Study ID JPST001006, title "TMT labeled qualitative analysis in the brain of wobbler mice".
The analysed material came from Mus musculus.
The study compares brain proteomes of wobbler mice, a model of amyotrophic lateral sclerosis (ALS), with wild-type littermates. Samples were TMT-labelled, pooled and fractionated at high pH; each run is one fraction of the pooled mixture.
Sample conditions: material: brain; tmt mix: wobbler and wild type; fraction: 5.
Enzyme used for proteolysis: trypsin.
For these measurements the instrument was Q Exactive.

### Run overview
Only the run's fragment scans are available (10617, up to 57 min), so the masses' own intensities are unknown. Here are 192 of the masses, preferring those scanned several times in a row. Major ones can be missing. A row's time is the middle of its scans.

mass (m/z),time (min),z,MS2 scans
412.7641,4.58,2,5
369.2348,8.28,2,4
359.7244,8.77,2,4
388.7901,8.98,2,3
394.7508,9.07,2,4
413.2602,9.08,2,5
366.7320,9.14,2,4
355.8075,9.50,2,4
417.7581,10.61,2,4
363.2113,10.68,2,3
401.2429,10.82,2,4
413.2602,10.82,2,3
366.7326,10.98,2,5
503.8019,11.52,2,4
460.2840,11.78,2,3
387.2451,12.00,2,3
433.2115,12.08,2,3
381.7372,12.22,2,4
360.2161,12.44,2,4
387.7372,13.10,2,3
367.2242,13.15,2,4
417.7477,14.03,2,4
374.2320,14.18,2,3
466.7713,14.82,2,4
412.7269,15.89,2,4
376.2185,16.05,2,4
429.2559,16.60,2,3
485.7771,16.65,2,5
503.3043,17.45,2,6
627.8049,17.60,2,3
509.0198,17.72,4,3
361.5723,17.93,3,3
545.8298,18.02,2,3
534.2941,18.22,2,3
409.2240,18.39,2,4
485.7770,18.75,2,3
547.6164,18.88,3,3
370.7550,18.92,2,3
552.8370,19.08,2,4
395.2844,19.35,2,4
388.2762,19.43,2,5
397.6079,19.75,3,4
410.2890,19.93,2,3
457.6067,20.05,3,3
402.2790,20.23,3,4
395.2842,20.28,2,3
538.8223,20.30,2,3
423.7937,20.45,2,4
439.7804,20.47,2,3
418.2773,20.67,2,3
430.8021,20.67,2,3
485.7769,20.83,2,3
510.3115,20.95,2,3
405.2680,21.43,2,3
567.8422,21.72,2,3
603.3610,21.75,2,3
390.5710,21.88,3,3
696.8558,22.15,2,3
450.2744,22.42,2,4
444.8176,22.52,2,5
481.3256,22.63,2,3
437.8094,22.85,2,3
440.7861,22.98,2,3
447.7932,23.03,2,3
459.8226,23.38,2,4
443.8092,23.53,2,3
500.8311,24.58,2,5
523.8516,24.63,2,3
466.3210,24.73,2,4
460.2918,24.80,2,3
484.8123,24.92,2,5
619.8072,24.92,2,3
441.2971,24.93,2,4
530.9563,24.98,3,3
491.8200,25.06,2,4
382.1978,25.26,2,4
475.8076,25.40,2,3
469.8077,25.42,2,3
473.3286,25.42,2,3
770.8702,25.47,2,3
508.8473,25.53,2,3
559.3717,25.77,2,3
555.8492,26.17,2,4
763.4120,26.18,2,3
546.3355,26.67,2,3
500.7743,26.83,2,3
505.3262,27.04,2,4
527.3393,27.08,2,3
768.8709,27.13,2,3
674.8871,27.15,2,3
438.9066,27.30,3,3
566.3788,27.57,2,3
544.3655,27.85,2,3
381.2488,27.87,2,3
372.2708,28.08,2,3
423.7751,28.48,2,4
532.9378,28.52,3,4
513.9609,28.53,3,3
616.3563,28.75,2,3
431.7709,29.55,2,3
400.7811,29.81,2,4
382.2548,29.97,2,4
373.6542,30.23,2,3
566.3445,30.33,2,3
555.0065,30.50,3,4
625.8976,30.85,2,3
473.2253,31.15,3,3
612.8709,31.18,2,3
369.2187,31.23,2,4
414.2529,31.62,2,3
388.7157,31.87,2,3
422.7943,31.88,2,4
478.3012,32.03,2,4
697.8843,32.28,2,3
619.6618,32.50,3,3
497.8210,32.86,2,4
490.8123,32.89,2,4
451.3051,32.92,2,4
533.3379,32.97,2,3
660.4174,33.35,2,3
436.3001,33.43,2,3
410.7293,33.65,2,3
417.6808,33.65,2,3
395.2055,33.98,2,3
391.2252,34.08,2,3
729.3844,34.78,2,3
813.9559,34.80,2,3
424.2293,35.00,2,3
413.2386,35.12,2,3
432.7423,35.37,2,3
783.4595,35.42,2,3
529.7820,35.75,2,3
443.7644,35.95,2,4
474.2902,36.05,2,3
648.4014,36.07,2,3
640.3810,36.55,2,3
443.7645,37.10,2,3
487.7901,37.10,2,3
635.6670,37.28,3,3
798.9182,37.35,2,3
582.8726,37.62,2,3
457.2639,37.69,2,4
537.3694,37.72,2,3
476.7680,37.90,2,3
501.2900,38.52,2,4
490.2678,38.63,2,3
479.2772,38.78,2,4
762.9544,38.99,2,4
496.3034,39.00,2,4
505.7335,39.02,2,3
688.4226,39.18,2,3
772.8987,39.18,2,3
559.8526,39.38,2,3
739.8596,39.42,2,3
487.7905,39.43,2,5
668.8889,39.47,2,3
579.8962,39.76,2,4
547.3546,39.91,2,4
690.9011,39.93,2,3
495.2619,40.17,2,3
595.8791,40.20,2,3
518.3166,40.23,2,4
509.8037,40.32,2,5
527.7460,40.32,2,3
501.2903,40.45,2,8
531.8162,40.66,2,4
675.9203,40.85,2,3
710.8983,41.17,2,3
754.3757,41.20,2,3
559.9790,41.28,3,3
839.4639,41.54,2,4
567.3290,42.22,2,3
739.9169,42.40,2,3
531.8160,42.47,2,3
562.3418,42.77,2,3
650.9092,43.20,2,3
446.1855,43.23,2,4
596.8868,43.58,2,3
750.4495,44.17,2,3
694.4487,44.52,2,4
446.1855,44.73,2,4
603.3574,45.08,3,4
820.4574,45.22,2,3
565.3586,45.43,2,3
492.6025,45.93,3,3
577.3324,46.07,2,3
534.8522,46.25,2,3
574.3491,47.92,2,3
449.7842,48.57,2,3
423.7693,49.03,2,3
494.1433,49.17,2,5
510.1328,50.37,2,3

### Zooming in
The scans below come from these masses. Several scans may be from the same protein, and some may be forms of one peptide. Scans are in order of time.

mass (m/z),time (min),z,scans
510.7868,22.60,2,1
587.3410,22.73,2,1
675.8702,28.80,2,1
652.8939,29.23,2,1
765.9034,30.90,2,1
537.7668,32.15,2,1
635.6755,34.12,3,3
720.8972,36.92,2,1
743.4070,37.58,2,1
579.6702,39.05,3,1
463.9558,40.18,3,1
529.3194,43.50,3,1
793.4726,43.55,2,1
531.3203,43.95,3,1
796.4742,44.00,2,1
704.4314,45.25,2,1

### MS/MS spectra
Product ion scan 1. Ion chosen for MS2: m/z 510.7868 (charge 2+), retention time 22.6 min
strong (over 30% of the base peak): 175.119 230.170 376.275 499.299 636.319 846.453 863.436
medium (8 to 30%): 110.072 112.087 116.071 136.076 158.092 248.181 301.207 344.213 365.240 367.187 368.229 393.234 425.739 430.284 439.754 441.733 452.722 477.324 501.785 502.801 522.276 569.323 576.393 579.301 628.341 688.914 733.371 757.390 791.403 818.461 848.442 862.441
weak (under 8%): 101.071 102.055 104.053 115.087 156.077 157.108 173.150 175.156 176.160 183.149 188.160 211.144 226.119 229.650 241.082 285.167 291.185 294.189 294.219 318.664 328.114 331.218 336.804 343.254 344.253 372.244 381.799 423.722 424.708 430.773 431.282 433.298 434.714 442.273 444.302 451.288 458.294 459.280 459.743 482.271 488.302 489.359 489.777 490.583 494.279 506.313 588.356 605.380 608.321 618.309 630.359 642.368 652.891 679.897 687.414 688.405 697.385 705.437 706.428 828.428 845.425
Plausible peptides: {"(+229.16)-YEGGPLR": 0.99}
What each peak is: 636.319 is b_4, 175.119 is y_1, 230.170 is tag ion, 499.299 is y_5, 846.453 is b_6, 818.461 is a_6, 522.276 is b_2, 158.092 is y_1-17, 628.341 is y_6, 393.234 is b_1, 368.229 is y_3-17, 112.087 is immonium R-17, 579.301 is b_3, 733.371 is b_5, 501.785 is p-18^2, 365.240 is a_1, 136.076 is immonium Y, 618.309 is b_4-18, 102.055 is immonium E, 482.271 is y_5-17, 494.279 is a_2, 157.108 is y_1-18, 442.273 is y_4, 608.321 is a_4

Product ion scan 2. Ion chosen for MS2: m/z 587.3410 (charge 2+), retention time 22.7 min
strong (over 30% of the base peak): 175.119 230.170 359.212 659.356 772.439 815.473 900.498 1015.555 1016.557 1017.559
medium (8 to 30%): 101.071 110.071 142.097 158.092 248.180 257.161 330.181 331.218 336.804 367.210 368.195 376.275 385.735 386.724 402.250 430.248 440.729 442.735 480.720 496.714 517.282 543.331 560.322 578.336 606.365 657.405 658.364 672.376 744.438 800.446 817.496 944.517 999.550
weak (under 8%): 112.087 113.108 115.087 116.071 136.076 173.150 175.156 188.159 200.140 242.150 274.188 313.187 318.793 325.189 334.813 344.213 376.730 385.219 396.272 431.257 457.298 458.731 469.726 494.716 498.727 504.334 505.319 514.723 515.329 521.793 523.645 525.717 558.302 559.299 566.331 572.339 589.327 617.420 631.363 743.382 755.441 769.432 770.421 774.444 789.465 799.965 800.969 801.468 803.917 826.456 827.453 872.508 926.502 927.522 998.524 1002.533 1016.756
Plausible peptides: {"(+229.16)-EASAALQVR": 0.99}
What each peak is: 659.356 is b_5, 175.119 is y_1, 230.170 is tag ion, 359.212 is b_1, 815.473 is y_8, 772.439 is b_6, 900.498 is b_7, 430.248 is b_2, 257.161 is y_2-17, 744.438 is y_7, 331.218 is a_1, 158.092 is y_1-17, 578.336 is p-18^2, 101.071 is immonium Q, 517.282 is b_3, 402.250 is y_3, 657.405 is y_6, 385.219 is y_3-17, 872.508 is a_7, 274.188 is y_2, 242.150 is LQ internal, 112.087 is immonium R-17, 631.363 is a_5, 515.329 is y_4, 313.187 is ALQ internal

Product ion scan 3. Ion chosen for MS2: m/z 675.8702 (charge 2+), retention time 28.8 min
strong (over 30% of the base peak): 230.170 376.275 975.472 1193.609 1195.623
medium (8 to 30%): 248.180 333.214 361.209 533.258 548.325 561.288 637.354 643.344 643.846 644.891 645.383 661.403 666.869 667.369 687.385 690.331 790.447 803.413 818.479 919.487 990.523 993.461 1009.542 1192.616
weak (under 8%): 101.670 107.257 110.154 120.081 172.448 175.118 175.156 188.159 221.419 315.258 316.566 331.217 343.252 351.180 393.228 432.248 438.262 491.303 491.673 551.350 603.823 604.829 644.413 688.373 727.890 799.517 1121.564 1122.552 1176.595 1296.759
Plausible peptides: {"(+229.16)-MAEEIGDK(+229.16)": 0.99}
What each peak is: 230.170 is tag ion, 376.275 is y_1, 975.472 is b_7, 361.209 is b_1, 690.331 is b_4, 561.288 is b_3, 990.523 is y_7, 548.325 is y_3, 661.403 is y_4, 667.369 is p-18^2+i, 790.447 is y_5, 803.413 is b_5, 666.869 is p-18^2, 333.214 is a_1, 919.487 is y_6, 432.248 is b_2, 491.303 is y_2

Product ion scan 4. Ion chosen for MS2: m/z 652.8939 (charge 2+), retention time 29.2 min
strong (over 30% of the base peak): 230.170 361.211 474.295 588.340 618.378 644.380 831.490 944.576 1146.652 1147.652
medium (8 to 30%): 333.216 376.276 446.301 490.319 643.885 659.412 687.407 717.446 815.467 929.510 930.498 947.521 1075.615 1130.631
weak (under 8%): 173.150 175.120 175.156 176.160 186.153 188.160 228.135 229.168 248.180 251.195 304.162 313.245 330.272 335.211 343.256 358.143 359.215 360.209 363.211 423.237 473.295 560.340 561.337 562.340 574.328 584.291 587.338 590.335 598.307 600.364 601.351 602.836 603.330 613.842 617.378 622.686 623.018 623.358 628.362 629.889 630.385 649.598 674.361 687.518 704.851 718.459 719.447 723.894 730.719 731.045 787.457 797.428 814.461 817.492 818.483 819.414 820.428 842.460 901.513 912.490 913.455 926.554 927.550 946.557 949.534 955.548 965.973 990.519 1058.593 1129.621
Plausible peptides: {"(+229.16)-MLNVQNK(+229.16)": 0.99}
What each peak is: 230.170 is tag ion, 644.380 is p-17^2, 361.211 is b_1, 588.340 is b_3, 618.378 is y_3, 944.576 is y_6, 474.295 is b_2, 831.490 is y_5, 490.319 is y_2, 376.276 is y_1, 687.407 is b_4, 333.216 is a_1, 815.467 is b_5, 717.446 is y_4, 643.885 is p-18^2, 659.412 is a_4, 929.510 is b_6, 446.301 is a_2, 814.461 is y_5-17, 601.351 is y_3-17, 473.295 is y_2-17, 560.340 is a_3, 600.364 is y_3-18, 228.135 is LN internal, 927.550 is y_6-17, 901.513 is a_6, 912.490 is b_6-17

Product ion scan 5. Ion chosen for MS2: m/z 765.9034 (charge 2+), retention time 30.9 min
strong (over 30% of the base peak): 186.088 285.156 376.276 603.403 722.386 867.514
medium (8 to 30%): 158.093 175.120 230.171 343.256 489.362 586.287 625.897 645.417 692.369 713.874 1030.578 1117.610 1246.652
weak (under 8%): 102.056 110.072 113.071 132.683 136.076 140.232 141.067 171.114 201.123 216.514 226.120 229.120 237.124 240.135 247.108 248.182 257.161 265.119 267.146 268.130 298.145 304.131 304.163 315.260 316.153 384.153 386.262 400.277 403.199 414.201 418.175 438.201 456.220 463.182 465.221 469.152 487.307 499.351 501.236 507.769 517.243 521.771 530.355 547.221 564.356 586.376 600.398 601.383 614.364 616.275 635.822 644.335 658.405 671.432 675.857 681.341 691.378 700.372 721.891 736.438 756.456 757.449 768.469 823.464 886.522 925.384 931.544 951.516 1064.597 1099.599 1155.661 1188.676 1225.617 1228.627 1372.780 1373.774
Plausible peptides: {"NAVESYTYNIK(+229.16)": 0.99}
What each peak is: 376.276 is y_1, 867.514 is y_5, 186.088 is b_2, 285.156 is b_3, 603.403 is y_3, 230.171 is tag ion, 1246.652 is y_8, 1117.610 is y_7, 158.093 is a_2, 489.362 is y_2, 1030.578 is y_6, 268.130 is b_3-17, 316.153 is VES internal, 414.201 is b_4, 229.120 is VE internal, 257.161 is a_3, 700.372 is y_10-17^2, 267.146 is b_3-18, 265.119 is YT internal, 136.076 is immonium Y, 1099.599 is y_7-18, 586.376 is y_3-17, 171.114 is AV internal, 247.108 is YT-18 internal, 237.124 is YT-28 internal, 501.236 is b_5, 201.123 is VE-28 internal, 102.056 is immonium E

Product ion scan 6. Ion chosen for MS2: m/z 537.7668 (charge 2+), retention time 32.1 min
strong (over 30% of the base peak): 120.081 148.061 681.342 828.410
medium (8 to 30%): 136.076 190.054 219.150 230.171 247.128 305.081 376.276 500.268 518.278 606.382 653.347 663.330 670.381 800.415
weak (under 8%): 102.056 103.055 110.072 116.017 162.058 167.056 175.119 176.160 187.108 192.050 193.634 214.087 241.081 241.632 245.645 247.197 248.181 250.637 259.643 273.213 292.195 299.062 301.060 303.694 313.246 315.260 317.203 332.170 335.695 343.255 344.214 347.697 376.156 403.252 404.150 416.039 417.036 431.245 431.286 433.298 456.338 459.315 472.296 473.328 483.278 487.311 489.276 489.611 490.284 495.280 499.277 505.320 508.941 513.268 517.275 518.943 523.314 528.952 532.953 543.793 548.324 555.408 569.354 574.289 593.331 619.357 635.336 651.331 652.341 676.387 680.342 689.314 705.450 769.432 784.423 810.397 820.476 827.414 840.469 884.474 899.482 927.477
Plausible peptides: {"(+229.16)-NSSYFVE": 0.98}
What each peak is: 681.342 is b_4, 120.081 is immonium F, 828.410 is b_5, 148.061 is y_1, 518.278 is b_3, 800.415 is a_5, 247.128 is y_2, 653.347 is a_4, 230.171 is tag ion, 136.076 is immonium Y, 663.330 is b_4-18, 500.268 is b_3-18, 102.056 is immonium E, 927.477 is b_6, 344.214 is b_1, 431.245 is b_2, 899.482 is a_6, 490.284 is a_3, 403.252 is a_2, 810.397 is b_5-18

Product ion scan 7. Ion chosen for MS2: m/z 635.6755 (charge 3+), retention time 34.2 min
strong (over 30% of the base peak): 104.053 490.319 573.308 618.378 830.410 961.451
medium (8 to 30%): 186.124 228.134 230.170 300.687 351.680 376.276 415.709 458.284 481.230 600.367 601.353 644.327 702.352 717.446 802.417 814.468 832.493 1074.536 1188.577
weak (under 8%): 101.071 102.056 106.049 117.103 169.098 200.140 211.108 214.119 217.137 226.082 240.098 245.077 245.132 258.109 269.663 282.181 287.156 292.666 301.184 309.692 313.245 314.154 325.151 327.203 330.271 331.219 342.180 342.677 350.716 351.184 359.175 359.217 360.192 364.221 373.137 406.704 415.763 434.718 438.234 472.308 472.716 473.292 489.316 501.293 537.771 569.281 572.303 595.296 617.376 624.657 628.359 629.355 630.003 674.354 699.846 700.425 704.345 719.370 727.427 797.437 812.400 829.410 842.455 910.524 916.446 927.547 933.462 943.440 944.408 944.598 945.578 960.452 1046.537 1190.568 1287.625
Relative to scan 4, this peptide measures about 600.23 Da heavier. Recurring here: that scan's y_1, y_2, y_3 and y_4. Shifted by that mass: scan 4's b_1 to 961.451 (b_6 here), b_2 to 1074.536 (b_7 here), b_3 to 1188.577 (b_8 here).
Plausible peptides: {"(+229.16)-EVDEQMLNVQNK(+229.16)": 0.99}
What each peak is: 830.410 is b_5, 618.378 is y_3, 490.319 is y_2, 961.451 is b_6, 104.053 is immonium M, 573.308 is b_3, 376.276 is y_1, 702.352 is b_4, 601.353 is y_3-17, 230.170 is tag ion, 717.446 is y_4, 228.134 is LN internal, 1188.577 is b_8, 1074.536 is b_7, 186.124 is NV-28 internal, 458.284 is b_2, 814.468 is y_5-17, 802.417 is a_5, 600.367 is y_3-18, 359.217 is b_1, 473.292 is y_2-17, 101.071 is immonium Q, 933.462 is a_6, 214.119 is NV internal, 102.056 is immonium E, 309.692 is y_3^2, 217.137 is ML-28 internal, 245.077 is DE internal, 359.175 is MLN internal, 630.003 is p-17^3, 327.203 is LNV internal, 812.400 is b_5-18, 927.547 is y_6-17, 258.109 is EQ internal, 240.098 is EQ-18 internal, 245.132 is ML internal, 700.425 is y_4-17, 943.440 is b_6-18, 342.180 is NVQ internal, 472.308 is y_2-18, 1046.537 is a_7, 373.137 is DEQ internal, 674.354 is a_4, 200.140 is LN-28 internal, 331.219 is a_1, 350.716 is y_4-17^2

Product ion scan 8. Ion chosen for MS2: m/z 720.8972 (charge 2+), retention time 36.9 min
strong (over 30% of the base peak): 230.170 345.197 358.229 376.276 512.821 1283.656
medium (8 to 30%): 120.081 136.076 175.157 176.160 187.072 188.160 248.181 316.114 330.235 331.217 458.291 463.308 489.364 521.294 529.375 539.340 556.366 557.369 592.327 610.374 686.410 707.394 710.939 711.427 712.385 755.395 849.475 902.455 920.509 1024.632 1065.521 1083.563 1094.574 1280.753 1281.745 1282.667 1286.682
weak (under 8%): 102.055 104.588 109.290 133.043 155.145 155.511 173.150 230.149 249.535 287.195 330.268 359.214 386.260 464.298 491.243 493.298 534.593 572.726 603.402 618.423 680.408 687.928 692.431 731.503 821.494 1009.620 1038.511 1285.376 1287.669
Plausible peptides: {"(+229.16)-QYAYFYK(+229.16)": 0.99}
What each peak is: 230.170 is tag ion, 376.276 is y_1, 358.229 is b_1, 592.327 is b_3, 539.340 is y_2, 849.475 is y_4, 1083.563 is y_6, 920.509 is y_5, 686.410 is y_3, 330.235 is a_1, 521.294 is b_2, 755.395 is b_4, 902.455 is b_5, 712.385 is p-17^2, 120.081 is immonium F, 136.076 is immonium Y, 1065.521 is b_6, 493.298 is a_2

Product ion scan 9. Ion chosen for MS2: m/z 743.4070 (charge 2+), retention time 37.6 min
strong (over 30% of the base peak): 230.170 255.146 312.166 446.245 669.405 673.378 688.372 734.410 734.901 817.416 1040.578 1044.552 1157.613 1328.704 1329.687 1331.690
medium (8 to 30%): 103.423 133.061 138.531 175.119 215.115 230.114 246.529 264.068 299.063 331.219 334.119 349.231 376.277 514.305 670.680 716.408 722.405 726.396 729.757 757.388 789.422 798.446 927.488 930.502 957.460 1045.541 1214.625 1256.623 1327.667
Plausible peptides: {"(+229.16)-TDLEELNLGPR": 0.99}
What each peak is: 230.170 is tag ion, 446.245 is b_2, 1040.578 is y_9, 734.901 is p-17^2, 817.416 is b_5, 255.146 is y_2-17, 669.405 is y_6, 312.166 is y_3-17, 734.410 is p-18^2, 1044.552 is b_7, 688.372 is b_4, 1157.613 is b_8, 798.446 is y_7, 331.219 is b_1, 175.119 is y_1, 930.502 is b_6, 927.488 is y_8, 789.422 is a_5

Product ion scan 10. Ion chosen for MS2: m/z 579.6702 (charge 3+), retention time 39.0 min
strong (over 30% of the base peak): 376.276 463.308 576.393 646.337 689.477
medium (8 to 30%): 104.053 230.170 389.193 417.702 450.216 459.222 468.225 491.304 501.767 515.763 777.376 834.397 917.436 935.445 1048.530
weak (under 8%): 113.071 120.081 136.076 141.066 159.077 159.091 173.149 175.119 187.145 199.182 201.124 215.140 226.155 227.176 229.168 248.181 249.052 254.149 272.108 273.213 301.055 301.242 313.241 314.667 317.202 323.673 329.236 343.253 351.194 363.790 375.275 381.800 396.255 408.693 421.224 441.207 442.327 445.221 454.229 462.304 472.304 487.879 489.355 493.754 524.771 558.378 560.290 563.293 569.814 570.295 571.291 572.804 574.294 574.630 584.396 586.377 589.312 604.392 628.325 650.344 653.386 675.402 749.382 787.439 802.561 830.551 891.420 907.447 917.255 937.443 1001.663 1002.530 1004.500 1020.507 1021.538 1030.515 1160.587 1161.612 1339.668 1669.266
Plausible peptides: {"(+229.16)-GGTGSGMGTLLISK(+229.16)": 0.99}
What each peak is: 463.308 is y_2, 576.393 is y_3, 376.276 is y_1, 689.477 is y_4, 646.337 is b_6, 935.445 is b_9, 917.436 is b_9-18, 230.170 is tag ion, 1048.530 is b_10, 104.053 is immonium M, 777.376 is b_7, 834.397 is b_8, 199.182 is LL-28 internal, 1161.612 is b_11, 589.312 is b_5, 227.176 is LL internal, 907.447 is a_9, 159.077 is GT internal, 802.561 is y_5, 628.325 is b_6-18, 1030.515 is b_10-18, 558.378 is y_3-18, 187.145 is TL-28 internal, 141.066 is GT-18 internal, 749.382 is a_7, 215.140 is TL internal, 472.304 is y_7-17^2, 201.124 is IS internal

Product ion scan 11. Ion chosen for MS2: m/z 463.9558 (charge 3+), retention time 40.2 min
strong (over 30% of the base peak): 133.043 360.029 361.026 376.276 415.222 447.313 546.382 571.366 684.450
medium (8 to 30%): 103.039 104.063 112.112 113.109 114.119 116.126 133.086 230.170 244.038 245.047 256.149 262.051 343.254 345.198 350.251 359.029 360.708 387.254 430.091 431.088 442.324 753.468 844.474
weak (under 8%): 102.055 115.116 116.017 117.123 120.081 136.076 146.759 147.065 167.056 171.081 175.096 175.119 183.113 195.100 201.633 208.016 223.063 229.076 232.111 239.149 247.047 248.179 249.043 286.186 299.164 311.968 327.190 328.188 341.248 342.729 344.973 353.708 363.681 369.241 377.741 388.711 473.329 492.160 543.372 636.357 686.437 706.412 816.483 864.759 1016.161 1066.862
Plausible peptides: {"(+229.16)-LVELC(+57.02)VAK(+229.16)": 0.99}
What each peak is: 447.313 is y_2, 571.366 is b_3, 376.276 is y_1, 684.450 is b_4, 133.043 is immonium C(cam), 546.382 is y_3, 230.170 is tag ion, 442.324 is b_2, 343.254 is b_1, 844.474 is b_5, 345.198 is y_4-17^2, 706.412 is y_4, 102.055 is immonium E, 816.483 is a_5, 543.372 is a_3, 353.708 is y_4^2

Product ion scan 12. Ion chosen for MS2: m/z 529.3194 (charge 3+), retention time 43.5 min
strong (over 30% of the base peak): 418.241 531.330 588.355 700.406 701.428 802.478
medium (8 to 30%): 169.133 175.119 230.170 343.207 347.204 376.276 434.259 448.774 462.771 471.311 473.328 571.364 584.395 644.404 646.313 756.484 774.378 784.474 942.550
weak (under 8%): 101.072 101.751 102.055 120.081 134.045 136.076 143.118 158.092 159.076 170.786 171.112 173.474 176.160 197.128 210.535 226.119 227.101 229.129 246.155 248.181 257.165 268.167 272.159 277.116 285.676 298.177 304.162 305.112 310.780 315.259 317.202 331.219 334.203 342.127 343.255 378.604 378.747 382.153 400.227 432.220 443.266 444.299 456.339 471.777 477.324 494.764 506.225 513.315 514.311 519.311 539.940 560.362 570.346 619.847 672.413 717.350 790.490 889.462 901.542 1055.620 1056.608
Plausible peptides: {"(+229.16)-TLSGPVTGLLATAR": 0.99}
What each peak is: 588.355 is b_4, 418.241 is y_4, 531.330 is b_3, 701.428 is y_7, 802.478 is y_8, 942.550 is b_8, 784.474 is b_6, 230.170 is tag ion, 175.119 is y_1, 347.204 is y_3, 644.404 is y_6, 756.484 is a_6, 169.133 is PV-28 internal, 570.346 is b_4-18, 444.299 is b_2, 1055.620 is b_9, 246.155 is y_2, 513.315 is b_3-18, 400.227 is y_4-18, 159.076 is TG internal, 158.092 is y_1-17, 519.311 is y_11-18^2, 171.112 is GL internal, 901.542 is y_9, 298.177 is PVT internal, 257.165 is y_5-18^2, 331.219 is b_1, 560.362 is a_4, 143.118 is GL-28 internal, 229.129 is y_2-17, 272.159 is TGL internal, 619.847 is y_13-17^2, 197.128 is PV internal

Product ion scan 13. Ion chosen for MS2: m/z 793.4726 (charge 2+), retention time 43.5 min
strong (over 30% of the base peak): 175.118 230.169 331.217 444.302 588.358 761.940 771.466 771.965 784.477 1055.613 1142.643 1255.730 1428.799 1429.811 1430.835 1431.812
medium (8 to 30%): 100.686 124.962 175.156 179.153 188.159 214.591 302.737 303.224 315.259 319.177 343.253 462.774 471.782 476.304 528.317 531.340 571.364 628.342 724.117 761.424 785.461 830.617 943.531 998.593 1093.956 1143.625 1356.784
Same neutral mass as scan 12, at another charge and at about the same time. Shared peaks include scan 12's b_1, b_2, b_3, b_4, b_6, b_9 and y_1.
Plausible peptides: {"(+229.16)-TLSGPVTGLLATAR": 0.99}
What each peak is: 230.169 is tag ion, 784.477 is b_6, 331.217 is b_1, 1055.613 is b_9, 175.118 is y_1, 1142.643 is y_12, 444.302 is b_2, 1255.730 is y_13, 588.358 is b_4, 531.340 is b_3, 528.317 is y_11^2, 303.224 is a_1, 785.461 is y_8-17, 998.593 is y_10

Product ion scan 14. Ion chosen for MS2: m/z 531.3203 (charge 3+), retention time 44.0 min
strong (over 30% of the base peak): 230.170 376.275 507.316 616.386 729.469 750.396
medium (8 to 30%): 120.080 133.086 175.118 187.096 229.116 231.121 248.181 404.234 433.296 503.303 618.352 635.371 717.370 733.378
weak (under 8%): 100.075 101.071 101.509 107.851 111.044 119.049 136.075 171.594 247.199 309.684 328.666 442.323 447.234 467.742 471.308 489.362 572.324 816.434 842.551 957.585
Plausible peptides: {"(+229.16)-SSVLLLDQMK(+229.16)": 0.99}
What each peak is: 616.386 is b_4, 376.275 is y_1, 729.469 is b_5, 230.170 is tag ion, 507.316 is y_2, 750.396 is y_4, 503.303 is b_3, 635.371 is y_3, 618.352 is y_3-17, 404.234 is b_2, 733.378 is y_4-17, 229.116 is LD internal, 957.585 is b_7, 101.071 is immonium Q, 842.551 is b_6

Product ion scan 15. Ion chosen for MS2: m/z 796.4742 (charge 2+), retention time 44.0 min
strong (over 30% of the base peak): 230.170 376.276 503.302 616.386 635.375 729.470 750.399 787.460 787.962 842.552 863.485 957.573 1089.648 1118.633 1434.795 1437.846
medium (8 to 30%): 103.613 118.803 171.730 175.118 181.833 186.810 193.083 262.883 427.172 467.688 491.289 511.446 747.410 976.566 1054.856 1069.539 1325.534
Same neutral mass as scan 14, at another charge and at about the same time. Shared peaks include that scan's b_3, b_4, b_5, b_6, b_7, y_1, y_3 and y_4.
Plausible peptides: {"(+229.16)-SSVLLLDQMK(+229.16)": 0.99}
What each peak is: 230.170 is tag ion, 635.375 is y_3, 616.386 is b_4, 503.302 is b_3, 957.573 is b_7, 729.470 is b_5, 1089.648 is y_7, 750.399 is y_4, 376.276 is y_1, 842.552 is b_6, 787.962 is p-17^2, 863.485 is y_5, 976.566 is y_6

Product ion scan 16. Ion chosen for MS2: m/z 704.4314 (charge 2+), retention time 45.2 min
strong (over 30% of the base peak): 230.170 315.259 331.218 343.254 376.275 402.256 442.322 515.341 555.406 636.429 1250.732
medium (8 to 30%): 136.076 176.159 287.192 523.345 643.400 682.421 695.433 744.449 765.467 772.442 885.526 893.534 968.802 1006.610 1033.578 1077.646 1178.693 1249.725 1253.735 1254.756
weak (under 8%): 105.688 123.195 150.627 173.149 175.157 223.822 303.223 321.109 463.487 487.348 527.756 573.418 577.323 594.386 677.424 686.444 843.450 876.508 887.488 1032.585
Plausible peptides: {"(+229.16)-TAIQELFK(+229.16)": 0.99}
What each peak is: 230.170 is tag ion, 376.275 is y_1, 515.341 is b_3, 402.256 is b_2, 331.218 is b_1, 636.429 is y_3, 772.442 is b_5, 523.345 is y_2, 893.534 is y_5, 885.526 is b_6, 695.433 is p-18^2, 1006.610 is y_6, 643.400 is b_4, 1077.646 is y_7, 765.467 is y_4, 744.449 is a_5, 1032.585 is b_7, 487.348 is a_3, 876.508 is y_5-17, 303.223 is a_1

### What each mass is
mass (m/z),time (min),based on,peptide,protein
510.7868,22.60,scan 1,(+229.16)-YEGGPLR,Caskin1
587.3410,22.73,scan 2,(+229.16)-EASAALQVR,Caskin1
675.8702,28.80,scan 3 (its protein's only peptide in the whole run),(+229.16)-MAEEIGDK(+229.16),Atrx (rests on one peptide)
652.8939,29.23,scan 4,(+229.16)-MLNVQNK(+229.16),Tubb4b (or a close relative)
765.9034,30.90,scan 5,NAVESYTYNIK(+229.16),Hspa2
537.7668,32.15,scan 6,(+229.16)-NSSYFVE,Tubb4b (or a close relative)
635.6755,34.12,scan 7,(+229.16)-EVDEQMLNVQNK(+229.16),Tubb4b (or a close relative)
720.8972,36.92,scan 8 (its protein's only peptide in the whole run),(+229.16)-QYAYFYK(+229.16),Setd3 (rests on one peptide)
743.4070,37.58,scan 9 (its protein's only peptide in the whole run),(+229.16)-TDLEELNLGPR,Arfip1 (rests on one peptide)
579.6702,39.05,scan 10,(+229.16)-GGTGSGMGTLLISK(+229.16),Tubb4b (or a close relative)
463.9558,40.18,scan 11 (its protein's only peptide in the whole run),(+229.16)-LVELC(+57.02)VAK(+229.16),Usp9x (or a close relative) (rests on one peptide)
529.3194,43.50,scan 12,(+229.16)-TLSGPVTGLLATAR,Caskin1
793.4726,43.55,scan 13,(+229.16)-TLSGPVTGLLATAR,Caskin1
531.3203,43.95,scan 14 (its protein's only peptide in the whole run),(+229.16)-SSVLLLDQMK(+229.16),Gramd1b (rests on one peptide)
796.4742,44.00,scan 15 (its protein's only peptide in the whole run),(+229.16)-SSVLLLDQMK(+229.16),Gramd1b (rests on one peptide)
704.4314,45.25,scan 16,(+229.16)-TAIQELFK(+229.16),Tubb4b (or a close relative)

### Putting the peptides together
- Scans 1, 2, 12 and 13: 3 peptides of Caskin-1 (Caskin1, Q6P9K8). These scans cover residues 279-287, 617-623 and 1067-1080 of its 1431 residues.
- Scans 4, 6, 7, 10 and 16: 5 peptides of Tubulin beta-4B chain (Tubb4b, P68372). These scans cover residues 141-154, 325-343 and 372-379 of its 445 residues. Each could also come from a close relative.